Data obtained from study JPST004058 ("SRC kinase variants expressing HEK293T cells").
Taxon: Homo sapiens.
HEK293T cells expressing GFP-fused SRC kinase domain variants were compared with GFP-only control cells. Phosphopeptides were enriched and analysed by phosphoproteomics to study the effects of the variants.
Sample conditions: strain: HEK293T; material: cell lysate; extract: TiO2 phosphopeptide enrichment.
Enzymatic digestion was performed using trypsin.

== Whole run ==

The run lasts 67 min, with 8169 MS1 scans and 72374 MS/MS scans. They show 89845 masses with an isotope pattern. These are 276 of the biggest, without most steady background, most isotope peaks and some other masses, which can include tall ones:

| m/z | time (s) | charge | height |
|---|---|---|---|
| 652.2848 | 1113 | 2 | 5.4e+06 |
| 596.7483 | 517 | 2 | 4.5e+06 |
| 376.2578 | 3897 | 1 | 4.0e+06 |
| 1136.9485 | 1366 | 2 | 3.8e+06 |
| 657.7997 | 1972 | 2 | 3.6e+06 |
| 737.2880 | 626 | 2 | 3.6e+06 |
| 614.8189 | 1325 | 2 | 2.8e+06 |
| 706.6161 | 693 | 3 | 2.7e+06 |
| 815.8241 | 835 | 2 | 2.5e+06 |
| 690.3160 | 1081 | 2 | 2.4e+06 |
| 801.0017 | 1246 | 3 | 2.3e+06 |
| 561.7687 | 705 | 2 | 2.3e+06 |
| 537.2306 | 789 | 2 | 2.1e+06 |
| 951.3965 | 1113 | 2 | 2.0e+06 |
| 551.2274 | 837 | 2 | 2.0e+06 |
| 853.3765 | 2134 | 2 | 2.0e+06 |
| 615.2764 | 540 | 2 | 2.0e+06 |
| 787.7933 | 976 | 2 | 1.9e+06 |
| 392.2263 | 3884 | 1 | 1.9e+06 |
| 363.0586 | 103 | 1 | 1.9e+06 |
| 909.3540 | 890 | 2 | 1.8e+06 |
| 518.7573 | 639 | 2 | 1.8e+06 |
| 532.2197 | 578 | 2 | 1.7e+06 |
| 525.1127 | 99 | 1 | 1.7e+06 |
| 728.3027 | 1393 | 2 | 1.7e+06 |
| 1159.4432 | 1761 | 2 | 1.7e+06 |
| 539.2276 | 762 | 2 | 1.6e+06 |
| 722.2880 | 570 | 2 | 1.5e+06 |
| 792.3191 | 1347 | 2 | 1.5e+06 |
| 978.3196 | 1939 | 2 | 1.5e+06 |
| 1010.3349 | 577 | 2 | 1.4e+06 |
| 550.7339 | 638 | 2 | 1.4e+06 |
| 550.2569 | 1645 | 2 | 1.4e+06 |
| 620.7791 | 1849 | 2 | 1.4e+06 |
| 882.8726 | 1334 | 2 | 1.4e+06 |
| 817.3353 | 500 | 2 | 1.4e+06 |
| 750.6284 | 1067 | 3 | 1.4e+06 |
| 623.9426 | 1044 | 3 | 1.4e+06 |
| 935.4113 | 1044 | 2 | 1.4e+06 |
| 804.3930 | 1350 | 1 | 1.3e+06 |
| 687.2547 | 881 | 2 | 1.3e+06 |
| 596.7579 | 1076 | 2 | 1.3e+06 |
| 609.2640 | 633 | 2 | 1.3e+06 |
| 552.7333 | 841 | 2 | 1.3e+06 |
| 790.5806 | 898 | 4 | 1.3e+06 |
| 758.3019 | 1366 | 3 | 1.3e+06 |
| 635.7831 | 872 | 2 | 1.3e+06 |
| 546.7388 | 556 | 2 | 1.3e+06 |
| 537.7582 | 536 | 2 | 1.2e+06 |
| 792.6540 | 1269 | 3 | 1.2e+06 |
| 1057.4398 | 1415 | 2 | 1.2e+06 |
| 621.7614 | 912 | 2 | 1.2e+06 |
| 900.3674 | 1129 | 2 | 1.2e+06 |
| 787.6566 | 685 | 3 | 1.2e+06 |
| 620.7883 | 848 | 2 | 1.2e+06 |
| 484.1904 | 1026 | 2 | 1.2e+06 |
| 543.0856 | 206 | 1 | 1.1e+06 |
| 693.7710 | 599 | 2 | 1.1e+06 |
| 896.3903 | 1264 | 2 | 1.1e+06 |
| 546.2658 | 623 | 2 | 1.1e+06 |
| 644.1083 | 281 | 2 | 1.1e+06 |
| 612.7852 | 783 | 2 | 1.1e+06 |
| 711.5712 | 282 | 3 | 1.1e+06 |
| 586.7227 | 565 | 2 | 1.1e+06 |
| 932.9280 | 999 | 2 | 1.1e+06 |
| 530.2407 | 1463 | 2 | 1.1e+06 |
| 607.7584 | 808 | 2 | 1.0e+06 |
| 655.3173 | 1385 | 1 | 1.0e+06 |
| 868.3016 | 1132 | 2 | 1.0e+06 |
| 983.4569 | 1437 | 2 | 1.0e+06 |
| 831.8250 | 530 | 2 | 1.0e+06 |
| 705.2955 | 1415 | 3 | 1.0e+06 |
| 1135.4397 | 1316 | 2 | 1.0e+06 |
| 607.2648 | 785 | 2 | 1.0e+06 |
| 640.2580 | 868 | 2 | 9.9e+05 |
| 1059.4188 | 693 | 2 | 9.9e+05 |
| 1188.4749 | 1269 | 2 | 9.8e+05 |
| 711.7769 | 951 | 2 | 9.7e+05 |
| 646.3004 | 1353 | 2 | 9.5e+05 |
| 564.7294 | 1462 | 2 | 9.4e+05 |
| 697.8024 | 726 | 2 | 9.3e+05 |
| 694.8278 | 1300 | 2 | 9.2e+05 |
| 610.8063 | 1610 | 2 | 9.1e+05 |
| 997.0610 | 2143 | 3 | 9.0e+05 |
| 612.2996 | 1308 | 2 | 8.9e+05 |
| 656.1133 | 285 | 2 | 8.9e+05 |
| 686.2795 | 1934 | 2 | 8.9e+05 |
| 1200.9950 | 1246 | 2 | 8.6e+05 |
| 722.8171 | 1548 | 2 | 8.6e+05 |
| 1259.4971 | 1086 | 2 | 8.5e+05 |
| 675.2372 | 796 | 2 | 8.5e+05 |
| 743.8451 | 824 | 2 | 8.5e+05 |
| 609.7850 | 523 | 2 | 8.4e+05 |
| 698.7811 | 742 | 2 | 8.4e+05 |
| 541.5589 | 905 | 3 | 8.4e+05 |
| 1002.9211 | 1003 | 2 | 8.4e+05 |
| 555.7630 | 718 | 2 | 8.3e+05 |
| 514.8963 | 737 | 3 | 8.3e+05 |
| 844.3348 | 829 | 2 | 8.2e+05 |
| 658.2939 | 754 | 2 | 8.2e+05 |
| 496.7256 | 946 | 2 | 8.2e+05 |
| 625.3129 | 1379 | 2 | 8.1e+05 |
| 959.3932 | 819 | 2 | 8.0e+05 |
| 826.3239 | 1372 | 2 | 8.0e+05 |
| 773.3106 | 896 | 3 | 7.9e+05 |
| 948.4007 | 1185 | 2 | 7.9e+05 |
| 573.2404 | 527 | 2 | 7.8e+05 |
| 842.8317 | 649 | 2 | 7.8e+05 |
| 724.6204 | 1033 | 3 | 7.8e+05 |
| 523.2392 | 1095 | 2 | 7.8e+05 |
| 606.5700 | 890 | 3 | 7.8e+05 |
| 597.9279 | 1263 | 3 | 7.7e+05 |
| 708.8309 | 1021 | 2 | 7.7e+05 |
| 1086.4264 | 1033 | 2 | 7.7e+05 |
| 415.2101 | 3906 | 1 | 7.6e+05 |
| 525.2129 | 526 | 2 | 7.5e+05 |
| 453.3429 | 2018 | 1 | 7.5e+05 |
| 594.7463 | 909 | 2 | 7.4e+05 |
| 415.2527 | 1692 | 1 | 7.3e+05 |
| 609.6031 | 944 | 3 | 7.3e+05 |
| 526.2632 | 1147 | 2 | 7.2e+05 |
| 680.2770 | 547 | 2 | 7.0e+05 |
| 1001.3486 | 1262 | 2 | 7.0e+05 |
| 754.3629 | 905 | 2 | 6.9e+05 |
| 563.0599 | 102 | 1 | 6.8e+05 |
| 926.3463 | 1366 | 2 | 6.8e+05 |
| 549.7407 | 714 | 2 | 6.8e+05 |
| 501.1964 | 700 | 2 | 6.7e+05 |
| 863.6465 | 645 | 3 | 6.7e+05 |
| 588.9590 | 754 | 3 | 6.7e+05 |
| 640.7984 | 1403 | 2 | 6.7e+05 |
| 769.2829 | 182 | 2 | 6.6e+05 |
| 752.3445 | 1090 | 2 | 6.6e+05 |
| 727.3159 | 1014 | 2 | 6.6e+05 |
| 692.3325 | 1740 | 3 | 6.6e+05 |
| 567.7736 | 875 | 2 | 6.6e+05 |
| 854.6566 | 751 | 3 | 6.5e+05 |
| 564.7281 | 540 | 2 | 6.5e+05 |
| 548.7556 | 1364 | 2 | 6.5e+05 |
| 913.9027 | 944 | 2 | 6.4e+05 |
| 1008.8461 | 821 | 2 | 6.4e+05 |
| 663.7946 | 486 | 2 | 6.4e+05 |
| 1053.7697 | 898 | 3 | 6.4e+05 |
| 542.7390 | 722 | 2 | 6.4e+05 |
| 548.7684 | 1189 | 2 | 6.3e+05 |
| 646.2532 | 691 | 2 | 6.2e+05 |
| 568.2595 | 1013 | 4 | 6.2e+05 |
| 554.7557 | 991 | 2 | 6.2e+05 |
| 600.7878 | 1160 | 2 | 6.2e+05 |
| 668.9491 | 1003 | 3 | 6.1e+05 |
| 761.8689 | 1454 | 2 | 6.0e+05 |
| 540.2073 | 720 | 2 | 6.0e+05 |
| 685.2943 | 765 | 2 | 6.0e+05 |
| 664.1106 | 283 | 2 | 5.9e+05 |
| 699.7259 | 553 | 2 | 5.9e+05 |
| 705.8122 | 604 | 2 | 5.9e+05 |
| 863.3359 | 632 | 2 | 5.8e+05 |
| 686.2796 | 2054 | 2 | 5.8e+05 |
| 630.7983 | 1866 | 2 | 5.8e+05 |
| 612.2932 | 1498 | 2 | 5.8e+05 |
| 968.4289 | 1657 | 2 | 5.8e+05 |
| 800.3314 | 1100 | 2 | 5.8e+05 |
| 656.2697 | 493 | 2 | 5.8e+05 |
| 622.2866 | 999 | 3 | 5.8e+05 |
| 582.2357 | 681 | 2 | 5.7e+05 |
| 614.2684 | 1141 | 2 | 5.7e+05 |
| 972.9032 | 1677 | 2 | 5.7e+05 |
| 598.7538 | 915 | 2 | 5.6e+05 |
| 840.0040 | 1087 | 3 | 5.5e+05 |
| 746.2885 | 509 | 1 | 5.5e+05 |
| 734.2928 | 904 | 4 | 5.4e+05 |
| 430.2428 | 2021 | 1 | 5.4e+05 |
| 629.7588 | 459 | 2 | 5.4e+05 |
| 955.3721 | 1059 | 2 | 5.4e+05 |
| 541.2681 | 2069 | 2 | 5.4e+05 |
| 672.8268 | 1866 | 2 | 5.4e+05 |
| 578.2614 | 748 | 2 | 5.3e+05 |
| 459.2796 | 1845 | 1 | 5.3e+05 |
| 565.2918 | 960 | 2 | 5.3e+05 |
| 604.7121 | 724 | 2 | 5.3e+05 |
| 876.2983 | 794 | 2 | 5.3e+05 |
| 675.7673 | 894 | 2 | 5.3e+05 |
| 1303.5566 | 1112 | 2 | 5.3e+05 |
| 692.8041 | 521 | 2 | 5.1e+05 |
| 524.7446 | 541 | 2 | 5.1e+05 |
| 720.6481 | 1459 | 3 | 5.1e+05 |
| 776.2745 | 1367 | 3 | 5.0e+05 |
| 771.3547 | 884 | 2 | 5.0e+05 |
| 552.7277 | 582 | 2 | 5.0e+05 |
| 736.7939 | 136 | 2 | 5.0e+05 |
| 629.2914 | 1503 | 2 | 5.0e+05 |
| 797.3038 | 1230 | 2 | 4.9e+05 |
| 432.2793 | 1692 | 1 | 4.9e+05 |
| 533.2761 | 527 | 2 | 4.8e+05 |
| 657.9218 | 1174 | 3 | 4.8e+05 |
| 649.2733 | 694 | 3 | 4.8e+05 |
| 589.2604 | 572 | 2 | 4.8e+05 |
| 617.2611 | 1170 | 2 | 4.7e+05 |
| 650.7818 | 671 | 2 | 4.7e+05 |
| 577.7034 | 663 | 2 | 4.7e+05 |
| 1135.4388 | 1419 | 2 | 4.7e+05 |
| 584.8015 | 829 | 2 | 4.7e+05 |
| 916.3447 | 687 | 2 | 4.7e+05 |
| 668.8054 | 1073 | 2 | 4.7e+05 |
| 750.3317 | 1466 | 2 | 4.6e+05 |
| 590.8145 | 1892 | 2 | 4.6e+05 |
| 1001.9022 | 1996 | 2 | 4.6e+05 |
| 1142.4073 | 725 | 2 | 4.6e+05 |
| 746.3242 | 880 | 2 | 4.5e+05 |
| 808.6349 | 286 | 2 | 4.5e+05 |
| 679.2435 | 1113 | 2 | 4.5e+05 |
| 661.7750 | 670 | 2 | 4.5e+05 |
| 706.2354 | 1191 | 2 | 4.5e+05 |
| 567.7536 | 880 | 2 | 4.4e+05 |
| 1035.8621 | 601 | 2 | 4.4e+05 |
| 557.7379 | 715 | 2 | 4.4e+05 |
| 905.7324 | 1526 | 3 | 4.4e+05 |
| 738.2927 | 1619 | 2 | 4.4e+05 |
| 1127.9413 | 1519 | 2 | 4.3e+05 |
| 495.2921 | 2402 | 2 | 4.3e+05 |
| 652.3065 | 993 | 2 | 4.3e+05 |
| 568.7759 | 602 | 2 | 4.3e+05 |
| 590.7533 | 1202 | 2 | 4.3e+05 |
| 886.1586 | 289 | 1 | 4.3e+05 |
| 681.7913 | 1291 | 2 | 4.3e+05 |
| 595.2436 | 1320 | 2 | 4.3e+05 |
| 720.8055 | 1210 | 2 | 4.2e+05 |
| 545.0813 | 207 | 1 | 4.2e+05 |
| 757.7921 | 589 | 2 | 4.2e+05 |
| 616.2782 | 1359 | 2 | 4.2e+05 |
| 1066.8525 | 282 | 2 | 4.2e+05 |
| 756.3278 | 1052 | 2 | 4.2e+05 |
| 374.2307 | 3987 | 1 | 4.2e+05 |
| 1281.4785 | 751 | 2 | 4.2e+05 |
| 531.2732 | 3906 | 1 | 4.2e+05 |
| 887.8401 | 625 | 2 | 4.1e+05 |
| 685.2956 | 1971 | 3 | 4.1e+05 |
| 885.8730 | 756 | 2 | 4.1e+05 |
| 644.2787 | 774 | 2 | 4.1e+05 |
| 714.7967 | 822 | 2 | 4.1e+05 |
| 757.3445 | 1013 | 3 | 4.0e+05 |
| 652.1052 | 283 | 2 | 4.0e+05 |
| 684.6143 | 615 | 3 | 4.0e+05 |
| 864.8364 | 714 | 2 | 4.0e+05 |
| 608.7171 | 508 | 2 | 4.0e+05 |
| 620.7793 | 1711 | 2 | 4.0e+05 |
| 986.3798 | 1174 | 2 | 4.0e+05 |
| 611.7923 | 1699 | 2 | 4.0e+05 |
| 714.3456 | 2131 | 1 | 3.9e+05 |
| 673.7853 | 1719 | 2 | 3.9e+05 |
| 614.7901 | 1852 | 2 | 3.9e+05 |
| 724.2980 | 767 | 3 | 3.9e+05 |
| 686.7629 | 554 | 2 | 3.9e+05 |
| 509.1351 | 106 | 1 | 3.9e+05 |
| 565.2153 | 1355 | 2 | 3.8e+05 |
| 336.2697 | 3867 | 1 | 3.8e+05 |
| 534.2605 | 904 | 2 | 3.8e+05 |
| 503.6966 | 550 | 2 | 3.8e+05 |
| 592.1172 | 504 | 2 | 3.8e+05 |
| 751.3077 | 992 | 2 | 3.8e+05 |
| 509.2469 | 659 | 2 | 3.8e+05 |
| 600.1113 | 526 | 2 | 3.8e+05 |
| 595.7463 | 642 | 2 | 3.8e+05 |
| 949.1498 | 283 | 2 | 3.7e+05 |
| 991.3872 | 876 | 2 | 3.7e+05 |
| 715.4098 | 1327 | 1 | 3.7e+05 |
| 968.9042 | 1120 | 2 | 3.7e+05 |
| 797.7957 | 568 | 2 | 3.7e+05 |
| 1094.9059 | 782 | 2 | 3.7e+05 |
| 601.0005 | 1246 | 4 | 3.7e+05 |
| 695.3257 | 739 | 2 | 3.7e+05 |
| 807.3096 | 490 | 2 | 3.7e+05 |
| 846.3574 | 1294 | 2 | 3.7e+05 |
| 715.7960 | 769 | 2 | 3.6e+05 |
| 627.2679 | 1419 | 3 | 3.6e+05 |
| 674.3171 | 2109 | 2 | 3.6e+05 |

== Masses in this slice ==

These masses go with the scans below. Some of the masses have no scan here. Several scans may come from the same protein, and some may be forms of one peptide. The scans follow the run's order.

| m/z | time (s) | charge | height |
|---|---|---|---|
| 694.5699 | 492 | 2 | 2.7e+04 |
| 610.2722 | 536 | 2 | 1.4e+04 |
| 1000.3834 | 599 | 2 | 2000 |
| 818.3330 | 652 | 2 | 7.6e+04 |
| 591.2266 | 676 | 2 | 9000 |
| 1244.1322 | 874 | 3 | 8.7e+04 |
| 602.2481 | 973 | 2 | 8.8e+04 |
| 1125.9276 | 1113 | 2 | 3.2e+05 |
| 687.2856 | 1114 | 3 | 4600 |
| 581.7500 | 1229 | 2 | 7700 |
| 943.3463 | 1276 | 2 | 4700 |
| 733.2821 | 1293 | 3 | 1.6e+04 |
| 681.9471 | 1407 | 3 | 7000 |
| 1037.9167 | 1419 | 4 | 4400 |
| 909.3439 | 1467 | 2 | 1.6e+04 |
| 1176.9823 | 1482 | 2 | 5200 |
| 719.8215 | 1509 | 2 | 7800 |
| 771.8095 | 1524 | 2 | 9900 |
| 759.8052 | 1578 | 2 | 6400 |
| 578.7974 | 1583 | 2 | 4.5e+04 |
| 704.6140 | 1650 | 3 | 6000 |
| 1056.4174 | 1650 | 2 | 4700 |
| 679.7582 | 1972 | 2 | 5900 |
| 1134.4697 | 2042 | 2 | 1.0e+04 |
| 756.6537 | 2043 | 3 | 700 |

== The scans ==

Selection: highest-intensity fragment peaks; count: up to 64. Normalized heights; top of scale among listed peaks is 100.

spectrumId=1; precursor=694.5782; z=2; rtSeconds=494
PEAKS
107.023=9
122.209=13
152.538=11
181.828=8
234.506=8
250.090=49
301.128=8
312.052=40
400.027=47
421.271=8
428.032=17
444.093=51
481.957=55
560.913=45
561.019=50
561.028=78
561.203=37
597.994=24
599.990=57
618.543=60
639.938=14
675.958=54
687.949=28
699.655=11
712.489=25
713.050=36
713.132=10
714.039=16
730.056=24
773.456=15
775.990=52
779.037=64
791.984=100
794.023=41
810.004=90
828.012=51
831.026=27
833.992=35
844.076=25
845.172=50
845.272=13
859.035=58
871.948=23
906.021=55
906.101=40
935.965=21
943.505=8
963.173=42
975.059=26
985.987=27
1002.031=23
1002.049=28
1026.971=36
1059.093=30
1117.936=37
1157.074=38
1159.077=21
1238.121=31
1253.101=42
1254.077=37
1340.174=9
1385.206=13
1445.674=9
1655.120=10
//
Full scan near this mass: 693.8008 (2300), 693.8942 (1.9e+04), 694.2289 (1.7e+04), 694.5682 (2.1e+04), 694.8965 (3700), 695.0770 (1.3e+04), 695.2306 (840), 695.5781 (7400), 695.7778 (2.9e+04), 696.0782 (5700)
Top candidate: no reliable match

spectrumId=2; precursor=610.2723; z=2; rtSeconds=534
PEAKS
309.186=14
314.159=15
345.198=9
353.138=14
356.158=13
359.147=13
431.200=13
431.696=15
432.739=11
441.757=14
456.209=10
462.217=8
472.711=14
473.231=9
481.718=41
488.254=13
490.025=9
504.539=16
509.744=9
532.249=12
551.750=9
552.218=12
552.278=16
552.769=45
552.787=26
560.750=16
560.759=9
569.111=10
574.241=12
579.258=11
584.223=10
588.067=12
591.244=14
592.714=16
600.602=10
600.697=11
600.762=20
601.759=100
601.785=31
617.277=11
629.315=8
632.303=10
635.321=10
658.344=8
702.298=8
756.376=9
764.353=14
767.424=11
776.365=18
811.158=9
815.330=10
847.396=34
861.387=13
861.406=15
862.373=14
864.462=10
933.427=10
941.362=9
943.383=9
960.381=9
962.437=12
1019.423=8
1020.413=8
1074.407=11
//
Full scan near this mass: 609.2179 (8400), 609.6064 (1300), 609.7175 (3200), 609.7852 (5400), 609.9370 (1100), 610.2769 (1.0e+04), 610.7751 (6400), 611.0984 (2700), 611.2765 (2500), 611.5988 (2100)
Top candidate: EGTAPSENGETK (25%)
From: High mobility group nucleosome-binding domain-containing protein 3 (HMGN3, Q15651), if the peptide is right
Interpreted peaks:
m/z 431.20: y8 2+
m/z 456.21: b5
m/z 601.76: precursor-NH3 2+
m/z 764.35: y7
m/z 861.39: y8

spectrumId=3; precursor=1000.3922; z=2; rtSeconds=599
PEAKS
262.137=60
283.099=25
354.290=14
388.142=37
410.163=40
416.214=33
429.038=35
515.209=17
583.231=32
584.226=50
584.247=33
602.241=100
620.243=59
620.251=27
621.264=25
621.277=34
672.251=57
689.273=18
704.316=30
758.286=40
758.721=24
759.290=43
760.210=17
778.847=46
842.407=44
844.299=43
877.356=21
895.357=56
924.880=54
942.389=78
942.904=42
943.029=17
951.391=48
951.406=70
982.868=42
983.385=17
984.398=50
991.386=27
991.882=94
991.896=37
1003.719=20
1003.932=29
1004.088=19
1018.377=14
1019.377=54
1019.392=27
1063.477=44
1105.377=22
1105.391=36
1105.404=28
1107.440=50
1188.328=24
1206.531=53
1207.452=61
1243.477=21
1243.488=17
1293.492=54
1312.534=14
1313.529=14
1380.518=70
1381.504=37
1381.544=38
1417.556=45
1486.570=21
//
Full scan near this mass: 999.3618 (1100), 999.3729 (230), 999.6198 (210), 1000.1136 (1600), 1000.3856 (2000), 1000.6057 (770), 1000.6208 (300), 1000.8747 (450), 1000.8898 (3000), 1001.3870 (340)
Top candidate: DSGSSSVSSTSSSSSSS(ph)PGDK (55%); or DSGSSSVSSTSSSSSS(ph)SPGDK (20%); or DSGSSSVSSTSSSSS(ph)SSPGDK (5%)
Too few site-determining ions to place the modification firmly.
From: Zinc finger protein 703 (ZNF703, Q9H7S9)
Interpreted peaks (first sequence):
m/z 262.14: y2
m/z 416.21: y4
m/z 602.24: b7-H2O
m/z 620.25: b7
m/z 689.27: b8-H2O
m/z 844.30: y8
m/z 877.36: b10-H2O
m/z 895.36: b10
m/z 951.39: precursor-H3PO4 2+
m/z 991.39: precursor-H2O 2+
m/z 991.88: precursor-NH3 2+
m/z 991.90: precursor-H2O 2+ isotope
m/z 1018.38: y10
m/z 1105.40: y11
m/z 1243.49: b14
m/z 1293.49: y13
m/z 1312.53: b15-H2O
m/z 1313.53: b15-H2O isotope
m/z 1380.52: y14
m/z 1417.56: b16
m/z 1486.57: b17-H3PO4

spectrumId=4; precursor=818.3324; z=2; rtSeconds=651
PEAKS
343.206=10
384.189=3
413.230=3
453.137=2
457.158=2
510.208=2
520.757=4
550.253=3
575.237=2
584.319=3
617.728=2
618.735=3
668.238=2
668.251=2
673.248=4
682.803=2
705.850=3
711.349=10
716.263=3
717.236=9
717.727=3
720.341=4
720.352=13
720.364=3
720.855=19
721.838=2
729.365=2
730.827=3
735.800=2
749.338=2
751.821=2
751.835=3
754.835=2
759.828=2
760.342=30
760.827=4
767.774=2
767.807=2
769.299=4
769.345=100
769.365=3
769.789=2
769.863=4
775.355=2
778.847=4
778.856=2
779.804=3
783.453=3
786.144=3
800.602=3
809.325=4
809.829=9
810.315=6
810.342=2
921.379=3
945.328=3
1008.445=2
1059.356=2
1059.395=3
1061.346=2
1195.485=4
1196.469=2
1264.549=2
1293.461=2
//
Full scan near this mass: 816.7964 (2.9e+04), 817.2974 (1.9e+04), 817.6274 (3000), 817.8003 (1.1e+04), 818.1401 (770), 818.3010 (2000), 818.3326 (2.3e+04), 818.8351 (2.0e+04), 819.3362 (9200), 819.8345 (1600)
Top candidate: SSVQGASS(ph)REGS(ph)PAR (35%); or S(ph)SVQGASSREGS(ph)PAR (20%); or SSVQGAS(ph)SREGS(ph)PAR (20%); or SS(ph)VQGASSREGS(ph)PAR (10%)
Too few site-determining ions to place the modification firmly.
From: BAG family molecular chaperone regulator 3 (BAG3, O95817)
Interpreted peaks (first sequence):
m/z 343.21: y3
m/z 384.19: b4-H2O
m/z 510.21: y4
m/z 617.73: y11 2+
m/z 673.25: y12-NH3 2+
m/z 769.35: precursor-H3PO4 2+
m/z 809.33: precursor-H2O 2+
m/z 809.83: precursor-NH3 2+
m/z 921.38: y8-H3PO4
m/z 1008.45: y9-H3PO4
m/z 1195.49: b12-H3PO4
m/z 1264.55: y12-H3PO4
m/z 1293.46: b12

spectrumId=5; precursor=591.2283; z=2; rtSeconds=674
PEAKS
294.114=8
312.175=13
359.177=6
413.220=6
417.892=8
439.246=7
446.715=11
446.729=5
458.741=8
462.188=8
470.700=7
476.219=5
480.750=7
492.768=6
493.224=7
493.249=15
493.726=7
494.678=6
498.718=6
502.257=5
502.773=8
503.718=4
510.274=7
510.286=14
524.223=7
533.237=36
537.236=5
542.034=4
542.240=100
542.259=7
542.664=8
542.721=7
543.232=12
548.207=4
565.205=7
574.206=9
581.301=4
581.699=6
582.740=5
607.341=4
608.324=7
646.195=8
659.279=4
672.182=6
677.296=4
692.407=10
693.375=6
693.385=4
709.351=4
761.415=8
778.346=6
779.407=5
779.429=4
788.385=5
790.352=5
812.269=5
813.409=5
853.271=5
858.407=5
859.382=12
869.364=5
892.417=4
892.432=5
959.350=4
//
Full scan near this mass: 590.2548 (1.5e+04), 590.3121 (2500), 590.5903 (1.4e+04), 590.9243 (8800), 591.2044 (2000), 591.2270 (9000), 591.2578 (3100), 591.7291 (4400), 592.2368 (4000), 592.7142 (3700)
Top candidate: S(ph)HSLS(ph)PTHR (90%)
From: Centrosomal protein of 112 kDa (CEP112, Q8N8E3)
Interpreted peaks:
m/z 294.11: b3-H3PO4
m/z 312.18: y2
m/z 413.22: y3
m/z 458.74: y8-H3PO4 2+
m/z 493.25: y4-NH3
m/z 498.72: y8-H2O 2+
m/z 510.27: y4
m/z 542.24: precursor-H3PO4 2+
m/z 672.18: b5
m/z 779.41: y7-H3PO4
m/z 790.35: y6
m/z 859.38: y7-H2O

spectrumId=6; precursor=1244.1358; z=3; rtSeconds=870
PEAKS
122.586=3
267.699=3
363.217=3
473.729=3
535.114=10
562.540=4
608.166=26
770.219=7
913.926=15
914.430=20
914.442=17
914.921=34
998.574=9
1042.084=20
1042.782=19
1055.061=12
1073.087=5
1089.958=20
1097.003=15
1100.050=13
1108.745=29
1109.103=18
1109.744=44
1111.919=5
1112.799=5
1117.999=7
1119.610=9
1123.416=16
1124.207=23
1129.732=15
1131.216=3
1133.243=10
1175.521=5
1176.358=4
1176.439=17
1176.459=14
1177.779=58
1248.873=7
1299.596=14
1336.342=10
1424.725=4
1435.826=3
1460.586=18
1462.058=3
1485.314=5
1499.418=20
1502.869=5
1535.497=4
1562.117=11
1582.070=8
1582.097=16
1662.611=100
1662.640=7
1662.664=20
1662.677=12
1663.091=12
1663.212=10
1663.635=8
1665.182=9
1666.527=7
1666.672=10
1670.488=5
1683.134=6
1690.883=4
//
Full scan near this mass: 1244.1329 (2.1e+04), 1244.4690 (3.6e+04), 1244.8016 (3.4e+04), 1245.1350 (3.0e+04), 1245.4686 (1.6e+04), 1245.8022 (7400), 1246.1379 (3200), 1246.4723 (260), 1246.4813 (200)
Top candidate: no confident match

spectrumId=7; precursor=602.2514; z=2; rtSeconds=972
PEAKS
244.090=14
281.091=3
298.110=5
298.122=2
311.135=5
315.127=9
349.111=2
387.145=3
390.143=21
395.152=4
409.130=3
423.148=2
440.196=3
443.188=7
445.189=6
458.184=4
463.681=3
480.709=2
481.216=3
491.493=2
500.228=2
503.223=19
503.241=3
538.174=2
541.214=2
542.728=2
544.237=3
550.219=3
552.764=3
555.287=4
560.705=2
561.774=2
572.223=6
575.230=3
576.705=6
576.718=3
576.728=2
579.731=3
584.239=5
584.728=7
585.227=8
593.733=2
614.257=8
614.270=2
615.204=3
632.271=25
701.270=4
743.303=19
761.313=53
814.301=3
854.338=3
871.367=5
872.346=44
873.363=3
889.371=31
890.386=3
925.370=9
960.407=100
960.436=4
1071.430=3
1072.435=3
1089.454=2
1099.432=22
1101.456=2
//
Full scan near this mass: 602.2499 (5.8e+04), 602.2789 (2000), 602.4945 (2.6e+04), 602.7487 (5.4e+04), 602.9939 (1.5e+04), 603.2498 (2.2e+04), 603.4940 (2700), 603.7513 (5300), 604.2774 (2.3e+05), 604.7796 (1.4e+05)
Top candidate: NEAQEEIY(ph)K (99%)
From: Nucleolar GTP-binding protein 2 (GNL2, Q13823)
Interpreted peaks:
m/z 244.09: b2
m/z 315.13: b3
m/z 390.14: y2
m/z 443.19: b4
m/z 445.19: y6 2+
m/z 480.71: y7 2+
m/z 503.22: y3
m/z 544.24: a5
m/z 572.22: b5
m/z 593.73: precursor-NH3 2+
m/z 614.26: y4-H2O
m/z 615.20: int EEIY(ph)
m/z 632.27: y4
m/z 701.27: b6
m/z 743.30: y5-H2O
m/z 761.31: y5
m/z 871.37: y6-H2O
m/z 872.35: y6-NH3
m/z 889.37: y6
m/z 960.41: y7
m/z 1071.43: y8-H2O
m/z 1072.44: y8-NH3
m/z 1089.45: y8

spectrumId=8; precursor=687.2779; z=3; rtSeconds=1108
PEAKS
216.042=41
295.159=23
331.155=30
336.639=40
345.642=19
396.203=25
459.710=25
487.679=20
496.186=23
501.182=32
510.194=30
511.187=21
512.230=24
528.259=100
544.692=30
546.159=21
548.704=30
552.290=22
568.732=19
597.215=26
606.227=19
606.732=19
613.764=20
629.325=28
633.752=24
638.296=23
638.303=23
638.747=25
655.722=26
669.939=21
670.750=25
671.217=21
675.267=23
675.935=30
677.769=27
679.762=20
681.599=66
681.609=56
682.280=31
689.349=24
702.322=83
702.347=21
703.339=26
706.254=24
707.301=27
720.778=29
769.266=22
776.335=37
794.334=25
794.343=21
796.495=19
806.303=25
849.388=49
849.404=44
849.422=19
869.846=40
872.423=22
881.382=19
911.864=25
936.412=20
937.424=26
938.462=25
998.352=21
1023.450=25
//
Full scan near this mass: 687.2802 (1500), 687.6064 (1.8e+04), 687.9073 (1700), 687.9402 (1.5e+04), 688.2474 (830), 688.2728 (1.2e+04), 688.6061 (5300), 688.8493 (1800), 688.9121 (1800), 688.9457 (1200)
Top candidate: GRENYSSY(ph)SSFSSPHM(ox)K (90%)
From: DBIRD complex subunit ZNF326 (ZNF326, Q5BKZ1)
Interpreted peaks:
m/z 216.04: Imm-Y(ph)
m/z 345.64: b6-NH3 2+
m/z 459.71: y8-H2O 2+
m/z 510.19: b8-H2O 2+
m/z 512.23: y9 2+
m/z 528.26: y4
m/z 597.22: b10-H2O 2+
m/z 606.23: b10 2+
m/z 606.73: b10 2+ isotope
m/z 633.75: y10 2+
m/z 670.75: b11-H2O 2+
m/z 679.76: b11 2+
m/z 681.60: precursor-NH3 3+
m/z 702.32: y6
m/z 707.30: b6
m/z 720.78: y12 2+
m/z 776.34: b7-H2O
m/z 794.34: b7
m/z 806.30: b14-H2O 2+
m/z 849.39: y7
m/z 872.42: y8-CH4SO
m/z 936.41: y8
m/z 1023.45: y9

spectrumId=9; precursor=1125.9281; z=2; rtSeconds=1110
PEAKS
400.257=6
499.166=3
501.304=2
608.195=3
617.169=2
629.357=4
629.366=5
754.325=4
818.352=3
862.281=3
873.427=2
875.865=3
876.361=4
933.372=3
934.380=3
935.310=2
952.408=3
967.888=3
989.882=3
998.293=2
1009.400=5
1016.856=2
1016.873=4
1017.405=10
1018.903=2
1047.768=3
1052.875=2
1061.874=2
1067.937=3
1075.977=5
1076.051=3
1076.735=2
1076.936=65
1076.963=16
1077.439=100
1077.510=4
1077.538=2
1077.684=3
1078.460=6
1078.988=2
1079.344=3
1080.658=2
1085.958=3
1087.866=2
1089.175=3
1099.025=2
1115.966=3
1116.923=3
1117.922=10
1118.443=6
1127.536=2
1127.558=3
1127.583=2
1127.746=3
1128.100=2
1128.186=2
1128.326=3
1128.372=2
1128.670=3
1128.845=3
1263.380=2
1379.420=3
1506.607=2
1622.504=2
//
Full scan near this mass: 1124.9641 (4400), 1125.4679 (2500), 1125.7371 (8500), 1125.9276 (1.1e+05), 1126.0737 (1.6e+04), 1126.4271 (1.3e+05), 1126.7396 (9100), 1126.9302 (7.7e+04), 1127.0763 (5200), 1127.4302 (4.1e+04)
Top candidate: unassigned

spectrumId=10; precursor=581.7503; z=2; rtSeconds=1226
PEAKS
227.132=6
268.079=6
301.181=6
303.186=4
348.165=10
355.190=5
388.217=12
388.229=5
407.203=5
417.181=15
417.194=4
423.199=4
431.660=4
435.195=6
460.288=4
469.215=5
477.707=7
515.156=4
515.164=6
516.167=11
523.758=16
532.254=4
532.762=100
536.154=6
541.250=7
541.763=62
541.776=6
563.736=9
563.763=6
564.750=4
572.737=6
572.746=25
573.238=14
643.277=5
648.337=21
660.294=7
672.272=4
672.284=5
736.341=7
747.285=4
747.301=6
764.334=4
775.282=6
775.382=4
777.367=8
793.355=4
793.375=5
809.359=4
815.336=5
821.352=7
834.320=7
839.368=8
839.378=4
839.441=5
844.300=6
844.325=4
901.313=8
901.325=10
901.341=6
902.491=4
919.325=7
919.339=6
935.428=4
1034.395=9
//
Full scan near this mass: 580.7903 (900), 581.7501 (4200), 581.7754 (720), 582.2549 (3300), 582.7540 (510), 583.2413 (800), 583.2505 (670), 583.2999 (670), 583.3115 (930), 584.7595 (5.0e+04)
Top candidate: no reliable match

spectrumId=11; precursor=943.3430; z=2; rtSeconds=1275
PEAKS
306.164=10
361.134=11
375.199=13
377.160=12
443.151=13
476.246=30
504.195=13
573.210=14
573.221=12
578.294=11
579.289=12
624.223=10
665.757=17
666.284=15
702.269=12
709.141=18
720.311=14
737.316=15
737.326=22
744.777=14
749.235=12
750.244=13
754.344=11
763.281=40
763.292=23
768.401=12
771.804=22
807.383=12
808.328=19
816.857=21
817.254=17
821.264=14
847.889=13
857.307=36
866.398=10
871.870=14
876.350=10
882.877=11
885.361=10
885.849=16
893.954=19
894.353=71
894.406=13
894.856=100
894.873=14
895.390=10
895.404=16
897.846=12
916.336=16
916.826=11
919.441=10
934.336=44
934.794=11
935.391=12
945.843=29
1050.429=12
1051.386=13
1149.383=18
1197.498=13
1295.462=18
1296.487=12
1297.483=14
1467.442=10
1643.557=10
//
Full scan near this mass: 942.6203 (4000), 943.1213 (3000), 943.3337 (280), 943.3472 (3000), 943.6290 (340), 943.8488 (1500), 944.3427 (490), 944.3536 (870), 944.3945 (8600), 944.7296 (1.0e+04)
Top candidate: SSADTEFS(ph)DEC(cam)TTAER (90%)
From: 3'-5' RNA helicase YTHDC2 (YTHDC2, Q9H6S0)
Interpreted peaks:
m/z 361.13: b4
m/z 375.20: y3
m/z 476.25: y4
m/z 737.33: y6
m/z 763.28: y12 2+
m/z 771.80: y13-H3PO4 2+
m/z 894.35: precursor-H3PO4 2+
m/z 894.86: precursor-H3PO4 2+ isotope
m/z 934.34: precursor-H2O 2+
m/z 1051.39: b10-H3PO4
m/z 1295.46: y10

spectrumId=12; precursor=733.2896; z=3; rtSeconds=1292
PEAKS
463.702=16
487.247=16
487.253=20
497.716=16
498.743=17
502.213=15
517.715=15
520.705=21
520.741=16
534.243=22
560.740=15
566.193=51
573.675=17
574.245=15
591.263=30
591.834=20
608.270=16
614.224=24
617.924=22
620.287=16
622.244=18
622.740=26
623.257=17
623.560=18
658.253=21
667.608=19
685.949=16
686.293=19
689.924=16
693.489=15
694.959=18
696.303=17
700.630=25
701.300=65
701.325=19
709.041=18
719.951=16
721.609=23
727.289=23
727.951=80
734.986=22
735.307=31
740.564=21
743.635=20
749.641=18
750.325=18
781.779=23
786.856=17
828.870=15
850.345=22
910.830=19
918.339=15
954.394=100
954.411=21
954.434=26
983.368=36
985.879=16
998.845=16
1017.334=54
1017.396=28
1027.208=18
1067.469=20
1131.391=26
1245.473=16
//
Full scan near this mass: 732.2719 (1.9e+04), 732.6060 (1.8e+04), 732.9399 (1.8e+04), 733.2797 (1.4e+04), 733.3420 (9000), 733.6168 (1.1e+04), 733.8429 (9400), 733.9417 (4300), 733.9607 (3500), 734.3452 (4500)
Top candidate: no reliable match

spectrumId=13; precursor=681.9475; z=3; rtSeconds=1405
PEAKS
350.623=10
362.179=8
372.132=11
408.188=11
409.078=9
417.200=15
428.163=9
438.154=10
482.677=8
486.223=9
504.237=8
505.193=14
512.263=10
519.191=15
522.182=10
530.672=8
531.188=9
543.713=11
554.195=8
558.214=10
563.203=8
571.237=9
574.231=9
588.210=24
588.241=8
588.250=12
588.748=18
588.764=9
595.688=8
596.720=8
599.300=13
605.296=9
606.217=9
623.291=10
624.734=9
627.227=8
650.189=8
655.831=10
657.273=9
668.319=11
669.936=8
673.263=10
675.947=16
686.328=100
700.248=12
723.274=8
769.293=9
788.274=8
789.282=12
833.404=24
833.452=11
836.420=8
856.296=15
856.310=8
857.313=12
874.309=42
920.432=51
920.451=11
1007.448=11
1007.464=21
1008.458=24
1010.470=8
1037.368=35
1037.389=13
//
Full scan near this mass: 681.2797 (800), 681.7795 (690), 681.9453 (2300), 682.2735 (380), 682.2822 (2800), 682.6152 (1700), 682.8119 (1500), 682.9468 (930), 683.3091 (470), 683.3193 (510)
Relative to scan 8, the neutral mass is about 15.99 Da lighter. Recurring here: scan 8's b10 2+. Moved by the same mass: scan 8's y4 to 512.26, y6 to 686.33, y7 to 833.40, y8 to 920.43, y9 to 1007.46.
Top candidate: GRENY(ph)SSYSSFSSPHMK (99%)
From: DBIRD complex subunit ZNF326 (ZNF326, Q5BKZ1)
Interpreted peaks:
m/z 350.62: b5 2+
m/z 417.20: y7 2+
m/z 504.24: y9 2+
m/z 512.26: y4
m/z 519.19: b8 2+
m/z 554.20: b9-NH3 2+
m/z 599.30: y5
m/z 606.22: b10 2+
m/z 668.32: y6-H2O
m/z 675.95: precursor-H2O 3+
m/z 686.33: y6
m/z 700.25: b5
m/z 723.27: b12 2+
m/z 833.40: y7
m/z 856.30: b7-H2O
m/z 874.31: b7
m/z 920.43: y8
m/z 1007.46: y9
m/z 1037.37: b8

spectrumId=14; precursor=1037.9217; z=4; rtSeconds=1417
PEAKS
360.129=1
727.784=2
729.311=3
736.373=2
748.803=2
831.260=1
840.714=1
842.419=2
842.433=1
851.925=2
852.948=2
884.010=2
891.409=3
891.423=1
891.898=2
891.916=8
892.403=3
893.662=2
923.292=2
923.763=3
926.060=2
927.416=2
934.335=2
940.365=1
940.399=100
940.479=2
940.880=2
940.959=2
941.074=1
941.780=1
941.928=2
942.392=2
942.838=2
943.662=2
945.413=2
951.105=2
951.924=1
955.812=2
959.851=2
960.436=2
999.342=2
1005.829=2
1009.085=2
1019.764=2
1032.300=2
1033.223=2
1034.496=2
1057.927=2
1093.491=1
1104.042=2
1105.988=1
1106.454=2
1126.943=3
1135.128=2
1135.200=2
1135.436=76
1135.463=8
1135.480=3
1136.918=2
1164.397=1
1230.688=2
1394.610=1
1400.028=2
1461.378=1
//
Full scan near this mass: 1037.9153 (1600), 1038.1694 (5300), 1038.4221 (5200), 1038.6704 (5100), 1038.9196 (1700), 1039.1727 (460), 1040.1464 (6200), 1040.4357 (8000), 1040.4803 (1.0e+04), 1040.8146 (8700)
Top candidate: no confident match

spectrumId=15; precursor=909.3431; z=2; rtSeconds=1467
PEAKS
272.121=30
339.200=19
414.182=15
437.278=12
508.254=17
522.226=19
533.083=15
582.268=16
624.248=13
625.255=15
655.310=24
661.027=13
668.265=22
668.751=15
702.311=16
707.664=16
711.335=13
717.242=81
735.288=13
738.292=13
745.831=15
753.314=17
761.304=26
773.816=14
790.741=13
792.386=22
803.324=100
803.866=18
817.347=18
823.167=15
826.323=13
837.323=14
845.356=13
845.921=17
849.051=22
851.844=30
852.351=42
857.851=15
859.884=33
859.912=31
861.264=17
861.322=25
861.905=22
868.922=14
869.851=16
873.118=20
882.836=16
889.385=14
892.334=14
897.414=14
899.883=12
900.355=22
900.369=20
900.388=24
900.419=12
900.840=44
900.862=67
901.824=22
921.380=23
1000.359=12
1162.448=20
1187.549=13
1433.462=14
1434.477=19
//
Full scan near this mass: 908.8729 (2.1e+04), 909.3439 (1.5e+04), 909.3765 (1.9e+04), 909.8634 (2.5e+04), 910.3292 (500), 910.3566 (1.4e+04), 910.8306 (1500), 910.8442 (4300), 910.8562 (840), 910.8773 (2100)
Top candidate: VDGIPNDSS(ph)DSEMEDK (50%); or VDGIPNDS(ph)SDSEMEDK (40%)
Too few site-determining ions to place the modification firmly.
From: 3'-5' RNA helicase YTHDC2 (YTHDC2, Q9H6S0)
Interpreted peaks (first sequence):
m/z 272.12: b3
m/z 522.23: y4
m/z 668.27: y12-H3PO4 2+
m/z 711.34: b7
m/z 717.24: y12 2+
m/z 738.29: y6
m/z 753.31: y14-H3PO4 2+
m/z 900.36: precursor-H2O 2+
m/z 900.84: precursor-NH3 2+
m/z 1433.46: y12
m/z 1434.48: y12 isotope

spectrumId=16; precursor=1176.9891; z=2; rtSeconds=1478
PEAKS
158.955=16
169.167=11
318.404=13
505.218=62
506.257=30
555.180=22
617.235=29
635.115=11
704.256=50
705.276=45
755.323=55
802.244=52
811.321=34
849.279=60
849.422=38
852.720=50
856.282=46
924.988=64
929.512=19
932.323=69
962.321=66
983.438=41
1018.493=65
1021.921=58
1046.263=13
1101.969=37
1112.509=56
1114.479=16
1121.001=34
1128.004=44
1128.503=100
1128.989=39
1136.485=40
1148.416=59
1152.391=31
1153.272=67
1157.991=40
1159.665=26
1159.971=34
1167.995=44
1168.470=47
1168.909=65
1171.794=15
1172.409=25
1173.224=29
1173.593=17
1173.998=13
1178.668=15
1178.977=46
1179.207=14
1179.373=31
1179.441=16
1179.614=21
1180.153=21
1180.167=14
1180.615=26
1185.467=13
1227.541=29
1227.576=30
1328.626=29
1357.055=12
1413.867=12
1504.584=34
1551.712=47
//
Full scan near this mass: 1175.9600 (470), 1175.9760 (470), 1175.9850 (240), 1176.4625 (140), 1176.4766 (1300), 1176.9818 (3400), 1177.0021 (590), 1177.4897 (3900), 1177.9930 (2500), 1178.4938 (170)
Top candidate: C(cam)GTQT(ph)SSPQVLNSSASYSENR (35%); or C(cam)GTQTS(ph)SPQVLNSSASYSENR (25%); or C(cam)GTQTSS(ph)PQVLNSSASYSENR (15%); or C(cam)GT(ph)QTSSPQVLNSSASYSENR (15%)
Too few site-determining ions to place the modification firmly.
From: Zinc finger and BTB domain-containing protein 44 (ZBTB44, Q8NCP5)
Interpreted peaks (first sequence):
m/z 617.24: b6-H3PO4
m/z 704.26: b7-H3PO4
m/z 755.32: y6
m/z 802.24: b7
m/z 1114.48: y10
m/z 1128.00: precursor-H3PO4 2+
m/z 1128.50: precursor-H3PO4 2+ isotope
m/z 1168.00: precursor-H2O 2+
m/z 1168.47: precursor-NH3 2+
m/z 1227.58: y11
m/z 1551.71: y14

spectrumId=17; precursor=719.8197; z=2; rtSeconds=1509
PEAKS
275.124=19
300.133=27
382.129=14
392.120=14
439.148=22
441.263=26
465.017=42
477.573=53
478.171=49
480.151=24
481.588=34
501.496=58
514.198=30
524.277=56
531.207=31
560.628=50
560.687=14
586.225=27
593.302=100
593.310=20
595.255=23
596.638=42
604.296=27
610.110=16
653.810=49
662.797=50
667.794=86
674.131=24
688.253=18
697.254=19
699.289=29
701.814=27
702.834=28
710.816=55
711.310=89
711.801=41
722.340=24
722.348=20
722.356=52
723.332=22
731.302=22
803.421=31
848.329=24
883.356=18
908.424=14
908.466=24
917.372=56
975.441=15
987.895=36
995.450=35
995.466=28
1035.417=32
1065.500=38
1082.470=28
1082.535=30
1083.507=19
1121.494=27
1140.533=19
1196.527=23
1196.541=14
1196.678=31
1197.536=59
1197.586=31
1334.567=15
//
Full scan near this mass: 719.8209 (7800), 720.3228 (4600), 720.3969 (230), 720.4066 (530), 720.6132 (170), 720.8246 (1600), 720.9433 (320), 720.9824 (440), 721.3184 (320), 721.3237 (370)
Top candidate: NQGGSSWEAPYSR (99%)
From: DBIRD complex subunit ZNF326 (ZNF326, Q5BKZ1)
Interpreted peaks:
m/z 300.13: b3
m/z 531.21: b6
m/z 593.30: y5
m/z 662.80: y12 2+
m/z 699.29: b7-H2O
m/z 710.82: precursor-H2O 2+
m/z 711.31: precursor-NH3 2+
m/z 722.35: y6
m/z 908.42: y7
m/z 917.37: b9
m/z 995.47: y8
m/z 1082.47: y9
m/z 1121.49: y10-H2O
m/z 1196.53: y11

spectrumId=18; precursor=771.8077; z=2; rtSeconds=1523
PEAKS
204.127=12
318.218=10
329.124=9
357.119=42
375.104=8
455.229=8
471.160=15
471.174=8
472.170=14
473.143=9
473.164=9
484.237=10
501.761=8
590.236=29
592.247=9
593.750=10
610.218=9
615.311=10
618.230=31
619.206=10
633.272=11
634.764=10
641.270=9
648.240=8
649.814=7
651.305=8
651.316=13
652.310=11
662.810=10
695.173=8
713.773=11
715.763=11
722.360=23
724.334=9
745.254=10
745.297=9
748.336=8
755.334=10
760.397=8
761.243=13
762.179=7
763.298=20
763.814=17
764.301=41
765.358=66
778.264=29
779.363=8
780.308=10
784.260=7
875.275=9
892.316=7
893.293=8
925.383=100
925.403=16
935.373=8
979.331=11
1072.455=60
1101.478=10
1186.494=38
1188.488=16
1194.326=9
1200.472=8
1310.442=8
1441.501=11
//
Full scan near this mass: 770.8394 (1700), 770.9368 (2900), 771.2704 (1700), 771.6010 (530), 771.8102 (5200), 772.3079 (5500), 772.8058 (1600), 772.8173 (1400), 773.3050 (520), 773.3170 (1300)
Top candidate: LY(ph)NFC(cam)NSSC(cam)VAK (95%)
From: Zinc finger MYM-type protein 2 (ZMYM2, Q9UBW7)
Interpreted peaks:
m/z 329.12: a2
m/z 357.12: b2
m/z 471.16: b3
m/z 590.24: a4
m/z 593.75: y10 2+
m/z 618.23: b4
m/z 651.32: y6
m/z 748.34: y7-NH3
m/z 761.24: b5-NH3
m/z 763.30: precursor-NH3 2+
m/z 765.36: y7
m/z 778.26: b5
m/z 875.28: b6-NH3
m/z 892.32: b6
m/z 925.38: y8
m/z 979.33: b7
m/z 1072.46: y9
m/z 1186.49: y10

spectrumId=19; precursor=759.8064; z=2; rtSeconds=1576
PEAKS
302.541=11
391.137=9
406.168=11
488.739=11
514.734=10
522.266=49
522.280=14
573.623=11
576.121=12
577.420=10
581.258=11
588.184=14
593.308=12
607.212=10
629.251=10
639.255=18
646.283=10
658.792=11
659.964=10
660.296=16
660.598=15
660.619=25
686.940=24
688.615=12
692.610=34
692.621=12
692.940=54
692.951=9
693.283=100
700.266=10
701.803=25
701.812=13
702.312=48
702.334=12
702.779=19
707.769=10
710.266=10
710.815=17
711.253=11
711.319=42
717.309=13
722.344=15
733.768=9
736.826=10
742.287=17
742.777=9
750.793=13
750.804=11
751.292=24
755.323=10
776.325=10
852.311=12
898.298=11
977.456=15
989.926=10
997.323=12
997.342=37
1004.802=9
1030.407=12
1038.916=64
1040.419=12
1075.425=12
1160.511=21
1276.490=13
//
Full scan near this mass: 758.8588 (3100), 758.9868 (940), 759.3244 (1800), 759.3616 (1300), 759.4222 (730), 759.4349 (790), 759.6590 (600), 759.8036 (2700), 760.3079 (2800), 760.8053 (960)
Against scan 17, the neutral mass is about 79.97 Da heavier. Recurring here: scan 17's y5 and y6. Moved by the same mass, divided by the ion's charge: scan 17's b9 to 997.34, y8 to 1075.43, y11 to 1276.49, y12 2+ to 702.78.
Top candidate: NQGGSS(ph)WEAPYSR (98%)
From: DBIRD complex subunit ZNF326 (ZNF326, Q5BKZ1)
Interpreted peaks:
m/z 522.27: y4
m/z 593.31: y5
m/z 702.78: y12 2+
m/z 710.82: precursor-H3PO4 2+
m/z 722.34: y6
m/z 750.80: precursor-H2O 2+
m/z 751.29: precursor-NH3 2+
m/z 977.46: y8-H3PO4
m/z 997.34: b9
m/z 1075.43: y8
m/z 1276.49: y11

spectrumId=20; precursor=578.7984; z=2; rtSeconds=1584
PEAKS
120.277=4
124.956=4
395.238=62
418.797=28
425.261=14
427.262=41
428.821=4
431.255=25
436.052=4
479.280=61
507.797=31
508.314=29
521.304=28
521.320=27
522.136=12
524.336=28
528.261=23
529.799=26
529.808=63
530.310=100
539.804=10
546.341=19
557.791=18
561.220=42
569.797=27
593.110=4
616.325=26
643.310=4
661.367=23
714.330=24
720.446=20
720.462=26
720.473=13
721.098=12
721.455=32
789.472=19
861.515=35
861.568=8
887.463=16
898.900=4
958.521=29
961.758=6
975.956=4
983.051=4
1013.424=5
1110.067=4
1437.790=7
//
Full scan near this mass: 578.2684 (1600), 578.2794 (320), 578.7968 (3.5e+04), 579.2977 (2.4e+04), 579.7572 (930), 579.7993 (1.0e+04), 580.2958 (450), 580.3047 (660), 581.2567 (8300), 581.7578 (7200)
Top candidate: TPAS(ph)PVVHIR (99%)
From: Heterogeneous nuclear ribonucleoprotein L (HNRNPL, P14866)
Interpreted peaks:
m/z 395.24: y7-H3PO4 2+
m/z 425.26: y3
m/z 479.28: y9-H3PO4 2+
m/z 524.34: y4
m/z 529.81: precursor-H3PO4 2+
m/z 546.34: int PVVHI
m/z 569.80: precursor-H2O 2+
m/z 714.33: b7-H2O
m/z 720.45: y6
m/z 789.47: y7-H3PO4
m/z 887.46: y7

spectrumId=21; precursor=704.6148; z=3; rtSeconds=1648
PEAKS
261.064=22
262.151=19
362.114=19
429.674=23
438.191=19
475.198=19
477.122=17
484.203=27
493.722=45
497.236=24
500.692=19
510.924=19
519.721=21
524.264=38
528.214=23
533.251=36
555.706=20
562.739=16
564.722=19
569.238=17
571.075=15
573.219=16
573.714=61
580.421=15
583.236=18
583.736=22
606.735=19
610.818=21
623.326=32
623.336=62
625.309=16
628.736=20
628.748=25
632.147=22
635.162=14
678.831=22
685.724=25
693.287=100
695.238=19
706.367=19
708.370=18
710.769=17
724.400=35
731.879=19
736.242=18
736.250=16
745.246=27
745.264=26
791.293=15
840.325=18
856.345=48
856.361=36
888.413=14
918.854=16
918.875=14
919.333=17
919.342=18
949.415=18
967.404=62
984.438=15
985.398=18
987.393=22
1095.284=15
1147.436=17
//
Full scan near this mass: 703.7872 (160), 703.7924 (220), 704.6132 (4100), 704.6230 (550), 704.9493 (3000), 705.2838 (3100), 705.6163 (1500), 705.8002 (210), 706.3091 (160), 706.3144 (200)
Top candidate: LHC(cam)IVTY(ph)C(cam)EYC(cam)QEEK (99%)
From: Zinc finger MYM-type protein 2 (ZMYM2, Q9UBW7)
Interpreted peaks:
m/z 475.20: b7-H2O 2+
m/z 484.20: b7 2+
m/z 524.26: b4
m/z 533.25: y4
m/z 573.22: y8 2+
m/z 623.34: b5
m/z 628.75: b9 2+
m/z 685.72: y9-H2O 2+
m/z 693.29: y5
m/z 706.37: b6-H2O
m/z 736.25: y10-H2O 2+
m/z 745.25: y10 2+
m/z 856.35: y6
m/z 918.85: b13 2+
m/z 949.42: b7-H2O
m/z 967.40: b7
m/z 985.40: y7

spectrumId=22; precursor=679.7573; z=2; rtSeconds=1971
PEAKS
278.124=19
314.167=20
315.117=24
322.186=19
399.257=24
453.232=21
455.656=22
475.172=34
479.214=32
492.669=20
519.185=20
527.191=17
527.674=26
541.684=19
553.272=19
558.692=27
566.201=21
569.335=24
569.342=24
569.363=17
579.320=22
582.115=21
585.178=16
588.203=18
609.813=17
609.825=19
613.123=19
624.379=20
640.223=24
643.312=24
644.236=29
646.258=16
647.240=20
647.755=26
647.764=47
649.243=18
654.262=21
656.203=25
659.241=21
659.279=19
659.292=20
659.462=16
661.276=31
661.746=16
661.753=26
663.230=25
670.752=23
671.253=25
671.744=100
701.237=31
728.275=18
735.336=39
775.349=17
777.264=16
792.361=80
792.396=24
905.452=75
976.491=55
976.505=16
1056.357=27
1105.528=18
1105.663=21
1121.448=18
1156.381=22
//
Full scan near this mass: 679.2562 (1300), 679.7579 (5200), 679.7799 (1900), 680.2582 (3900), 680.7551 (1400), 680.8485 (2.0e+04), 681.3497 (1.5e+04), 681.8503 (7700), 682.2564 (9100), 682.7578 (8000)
Top candidate: no confident match

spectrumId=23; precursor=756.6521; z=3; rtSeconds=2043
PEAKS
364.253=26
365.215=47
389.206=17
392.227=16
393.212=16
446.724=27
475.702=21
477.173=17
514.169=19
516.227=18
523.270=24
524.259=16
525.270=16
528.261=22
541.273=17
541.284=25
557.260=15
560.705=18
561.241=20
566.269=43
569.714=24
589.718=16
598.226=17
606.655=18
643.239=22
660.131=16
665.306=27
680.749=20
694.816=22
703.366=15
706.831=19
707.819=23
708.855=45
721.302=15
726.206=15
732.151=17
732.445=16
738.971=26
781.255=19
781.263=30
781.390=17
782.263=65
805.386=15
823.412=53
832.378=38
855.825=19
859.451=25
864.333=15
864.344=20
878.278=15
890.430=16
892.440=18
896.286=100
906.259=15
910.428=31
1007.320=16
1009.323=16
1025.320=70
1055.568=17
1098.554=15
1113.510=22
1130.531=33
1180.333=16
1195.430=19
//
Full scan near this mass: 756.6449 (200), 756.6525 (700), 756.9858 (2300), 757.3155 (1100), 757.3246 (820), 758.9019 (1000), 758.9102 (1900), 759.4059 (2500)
Top candidate: QPAIMPGQSYGLEDGSC(cam)SY(ph)K (90%)
From: Heterogeneous nuclear ribonucleoprotein L (HNRNPL, P14866)
Interpreted peaks:
m/z 392.23: b4-H2O
m/z 393.21: b4-NH3
m/z 477.17: y3
m/z 523.27: b5-H2O
m/z 524.26: b5-NH3
m/z 541.28: b5
m/z 560.71: y9-H2O 2+
m/z 569.71: y9 2+
m/z 589.72: y10-NH3 2+
m/z 598.23: y10 2+
m/z 781.26: y6
m/z 805.39: b8-H2O
m/z 823.41: b8
m/z 855.83: y15-NH3 2+
m/z 864.33: y15 2+
m/z 878.28: y7-H2O
m/z 892.44: b9-H2O
m/z 896.29: y7
m/z 910.43: b9
m/z 1007.32: y8-H2O
m/z 1025.32: y8
m/z 1113.51: b11-NH3
m/z 1130.53: b11
m/z 1195.43: y10

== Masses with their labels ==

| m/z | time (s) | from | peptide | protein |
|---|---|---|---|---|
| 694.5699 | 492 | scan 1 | not assigned | - |
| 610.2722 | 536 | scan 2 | EGTAPSENGETK (only a guess) | HMGN3, if the peptide is right |
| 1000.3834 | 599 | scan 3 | DSGSSSVSSTSSSSSSS(ph)PGDK (site uncertain) | ZNF703 |
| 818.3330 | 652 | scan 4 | SSVQGASS(ph)REGS(ph)PAR (site uncertain) | BAG3 |
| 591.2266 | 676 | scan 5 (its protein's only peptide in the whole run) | S(ph)HSLS(ph)PTHR | CEP112 (rests on one peptide) |
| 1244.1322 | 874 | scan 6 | not assigned | - |
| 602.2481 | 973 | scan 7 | NEAQEEIY(ph)K | GNL2 |
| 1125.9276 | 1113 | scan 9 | not assigned | - |
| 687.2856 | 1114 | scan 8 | GRENYSSY(ph)SSFSSPHM(ox)K | ZNF326 |
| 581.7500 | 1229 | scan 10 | not assigned | - |
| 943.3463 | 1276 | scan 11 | SSADTEFS(ph)DEC(cam)TTAER | YTHDC2 |
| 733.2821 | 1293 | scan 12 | not assigned | - |
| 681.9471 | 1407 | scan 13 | GRENY(ph)SSYSSFSSPHMK | ZNF326 |
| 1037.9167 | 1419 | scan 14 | not assigned | - |
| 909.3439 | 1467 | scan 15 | VDGIPNDSS(ph)DSEMEDK (site uncertain) | YTHDC2 |
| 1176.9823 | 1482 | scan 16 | C(cam)GTQT(ph)SSPQVLNSSASYSENR (site uncertain) | ZBTB44 |
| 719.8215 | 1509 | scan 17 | NQGGSSWEAPYSR | ZNF326 |
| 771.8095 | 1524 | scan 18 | LY(ph)NFC(cam)NSSC(cam)VAK | ZMYM2 |
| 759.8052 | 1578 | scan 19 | NQGGSS(ph)WEAPYSR | ZNF326 |
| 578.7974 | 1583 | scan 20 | TPAS(ph)PVVHIR | HNRNPL |
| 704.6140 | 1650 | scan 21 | LHC(cam)IVTY(ph)C(cam)EYC(cam)QEEK | ZMYM2 |
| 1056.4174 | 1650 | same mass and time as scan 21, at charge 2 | LHC(cam)IVTY(ph)C(cam)EYC(cam)QEEK | ZMYM2 |
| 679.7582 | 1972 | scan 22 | not assigned | - |
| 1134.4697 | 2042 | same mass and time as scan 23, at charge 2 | QPAIMPGQSYGLEDGSC(cam)SY(ph)K | HNRNPL |
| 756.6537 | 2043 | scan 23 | QPAIMPGQSYGLEDGSC(cam)SY(ph)K | HNRNPL |

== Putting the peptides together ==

- Scans 8, 13, 17 and 19: 2 peptides of DBIRD complex subunit ZNF326 (ZNF326, Q5BKZ1). These scans cover residues 126-138 and 150-166 of its 582 residues.
- Scans 11 and 15: 2 peptides of 3'-5' RNA helicase YTHDC2 (YTHDC2, Q9H6S0). These scans cover residues 1082-1097 and 1201-1216 of its 1430 residues.
- Scans 18 and 21: 2 peptides of Zinc finger MYM-type protein 2 (ZMYM2, Q9UBW7). These scans cover residues 604-615 and 674-688 of its 1377 residues.
- Scans 20 and 23: 2 peptides of Heterogeneous nuclear ribonucleoprotein L (HNRNPL, P14866). These scans cover residues 98-107 and 456-475 of its 589 residues.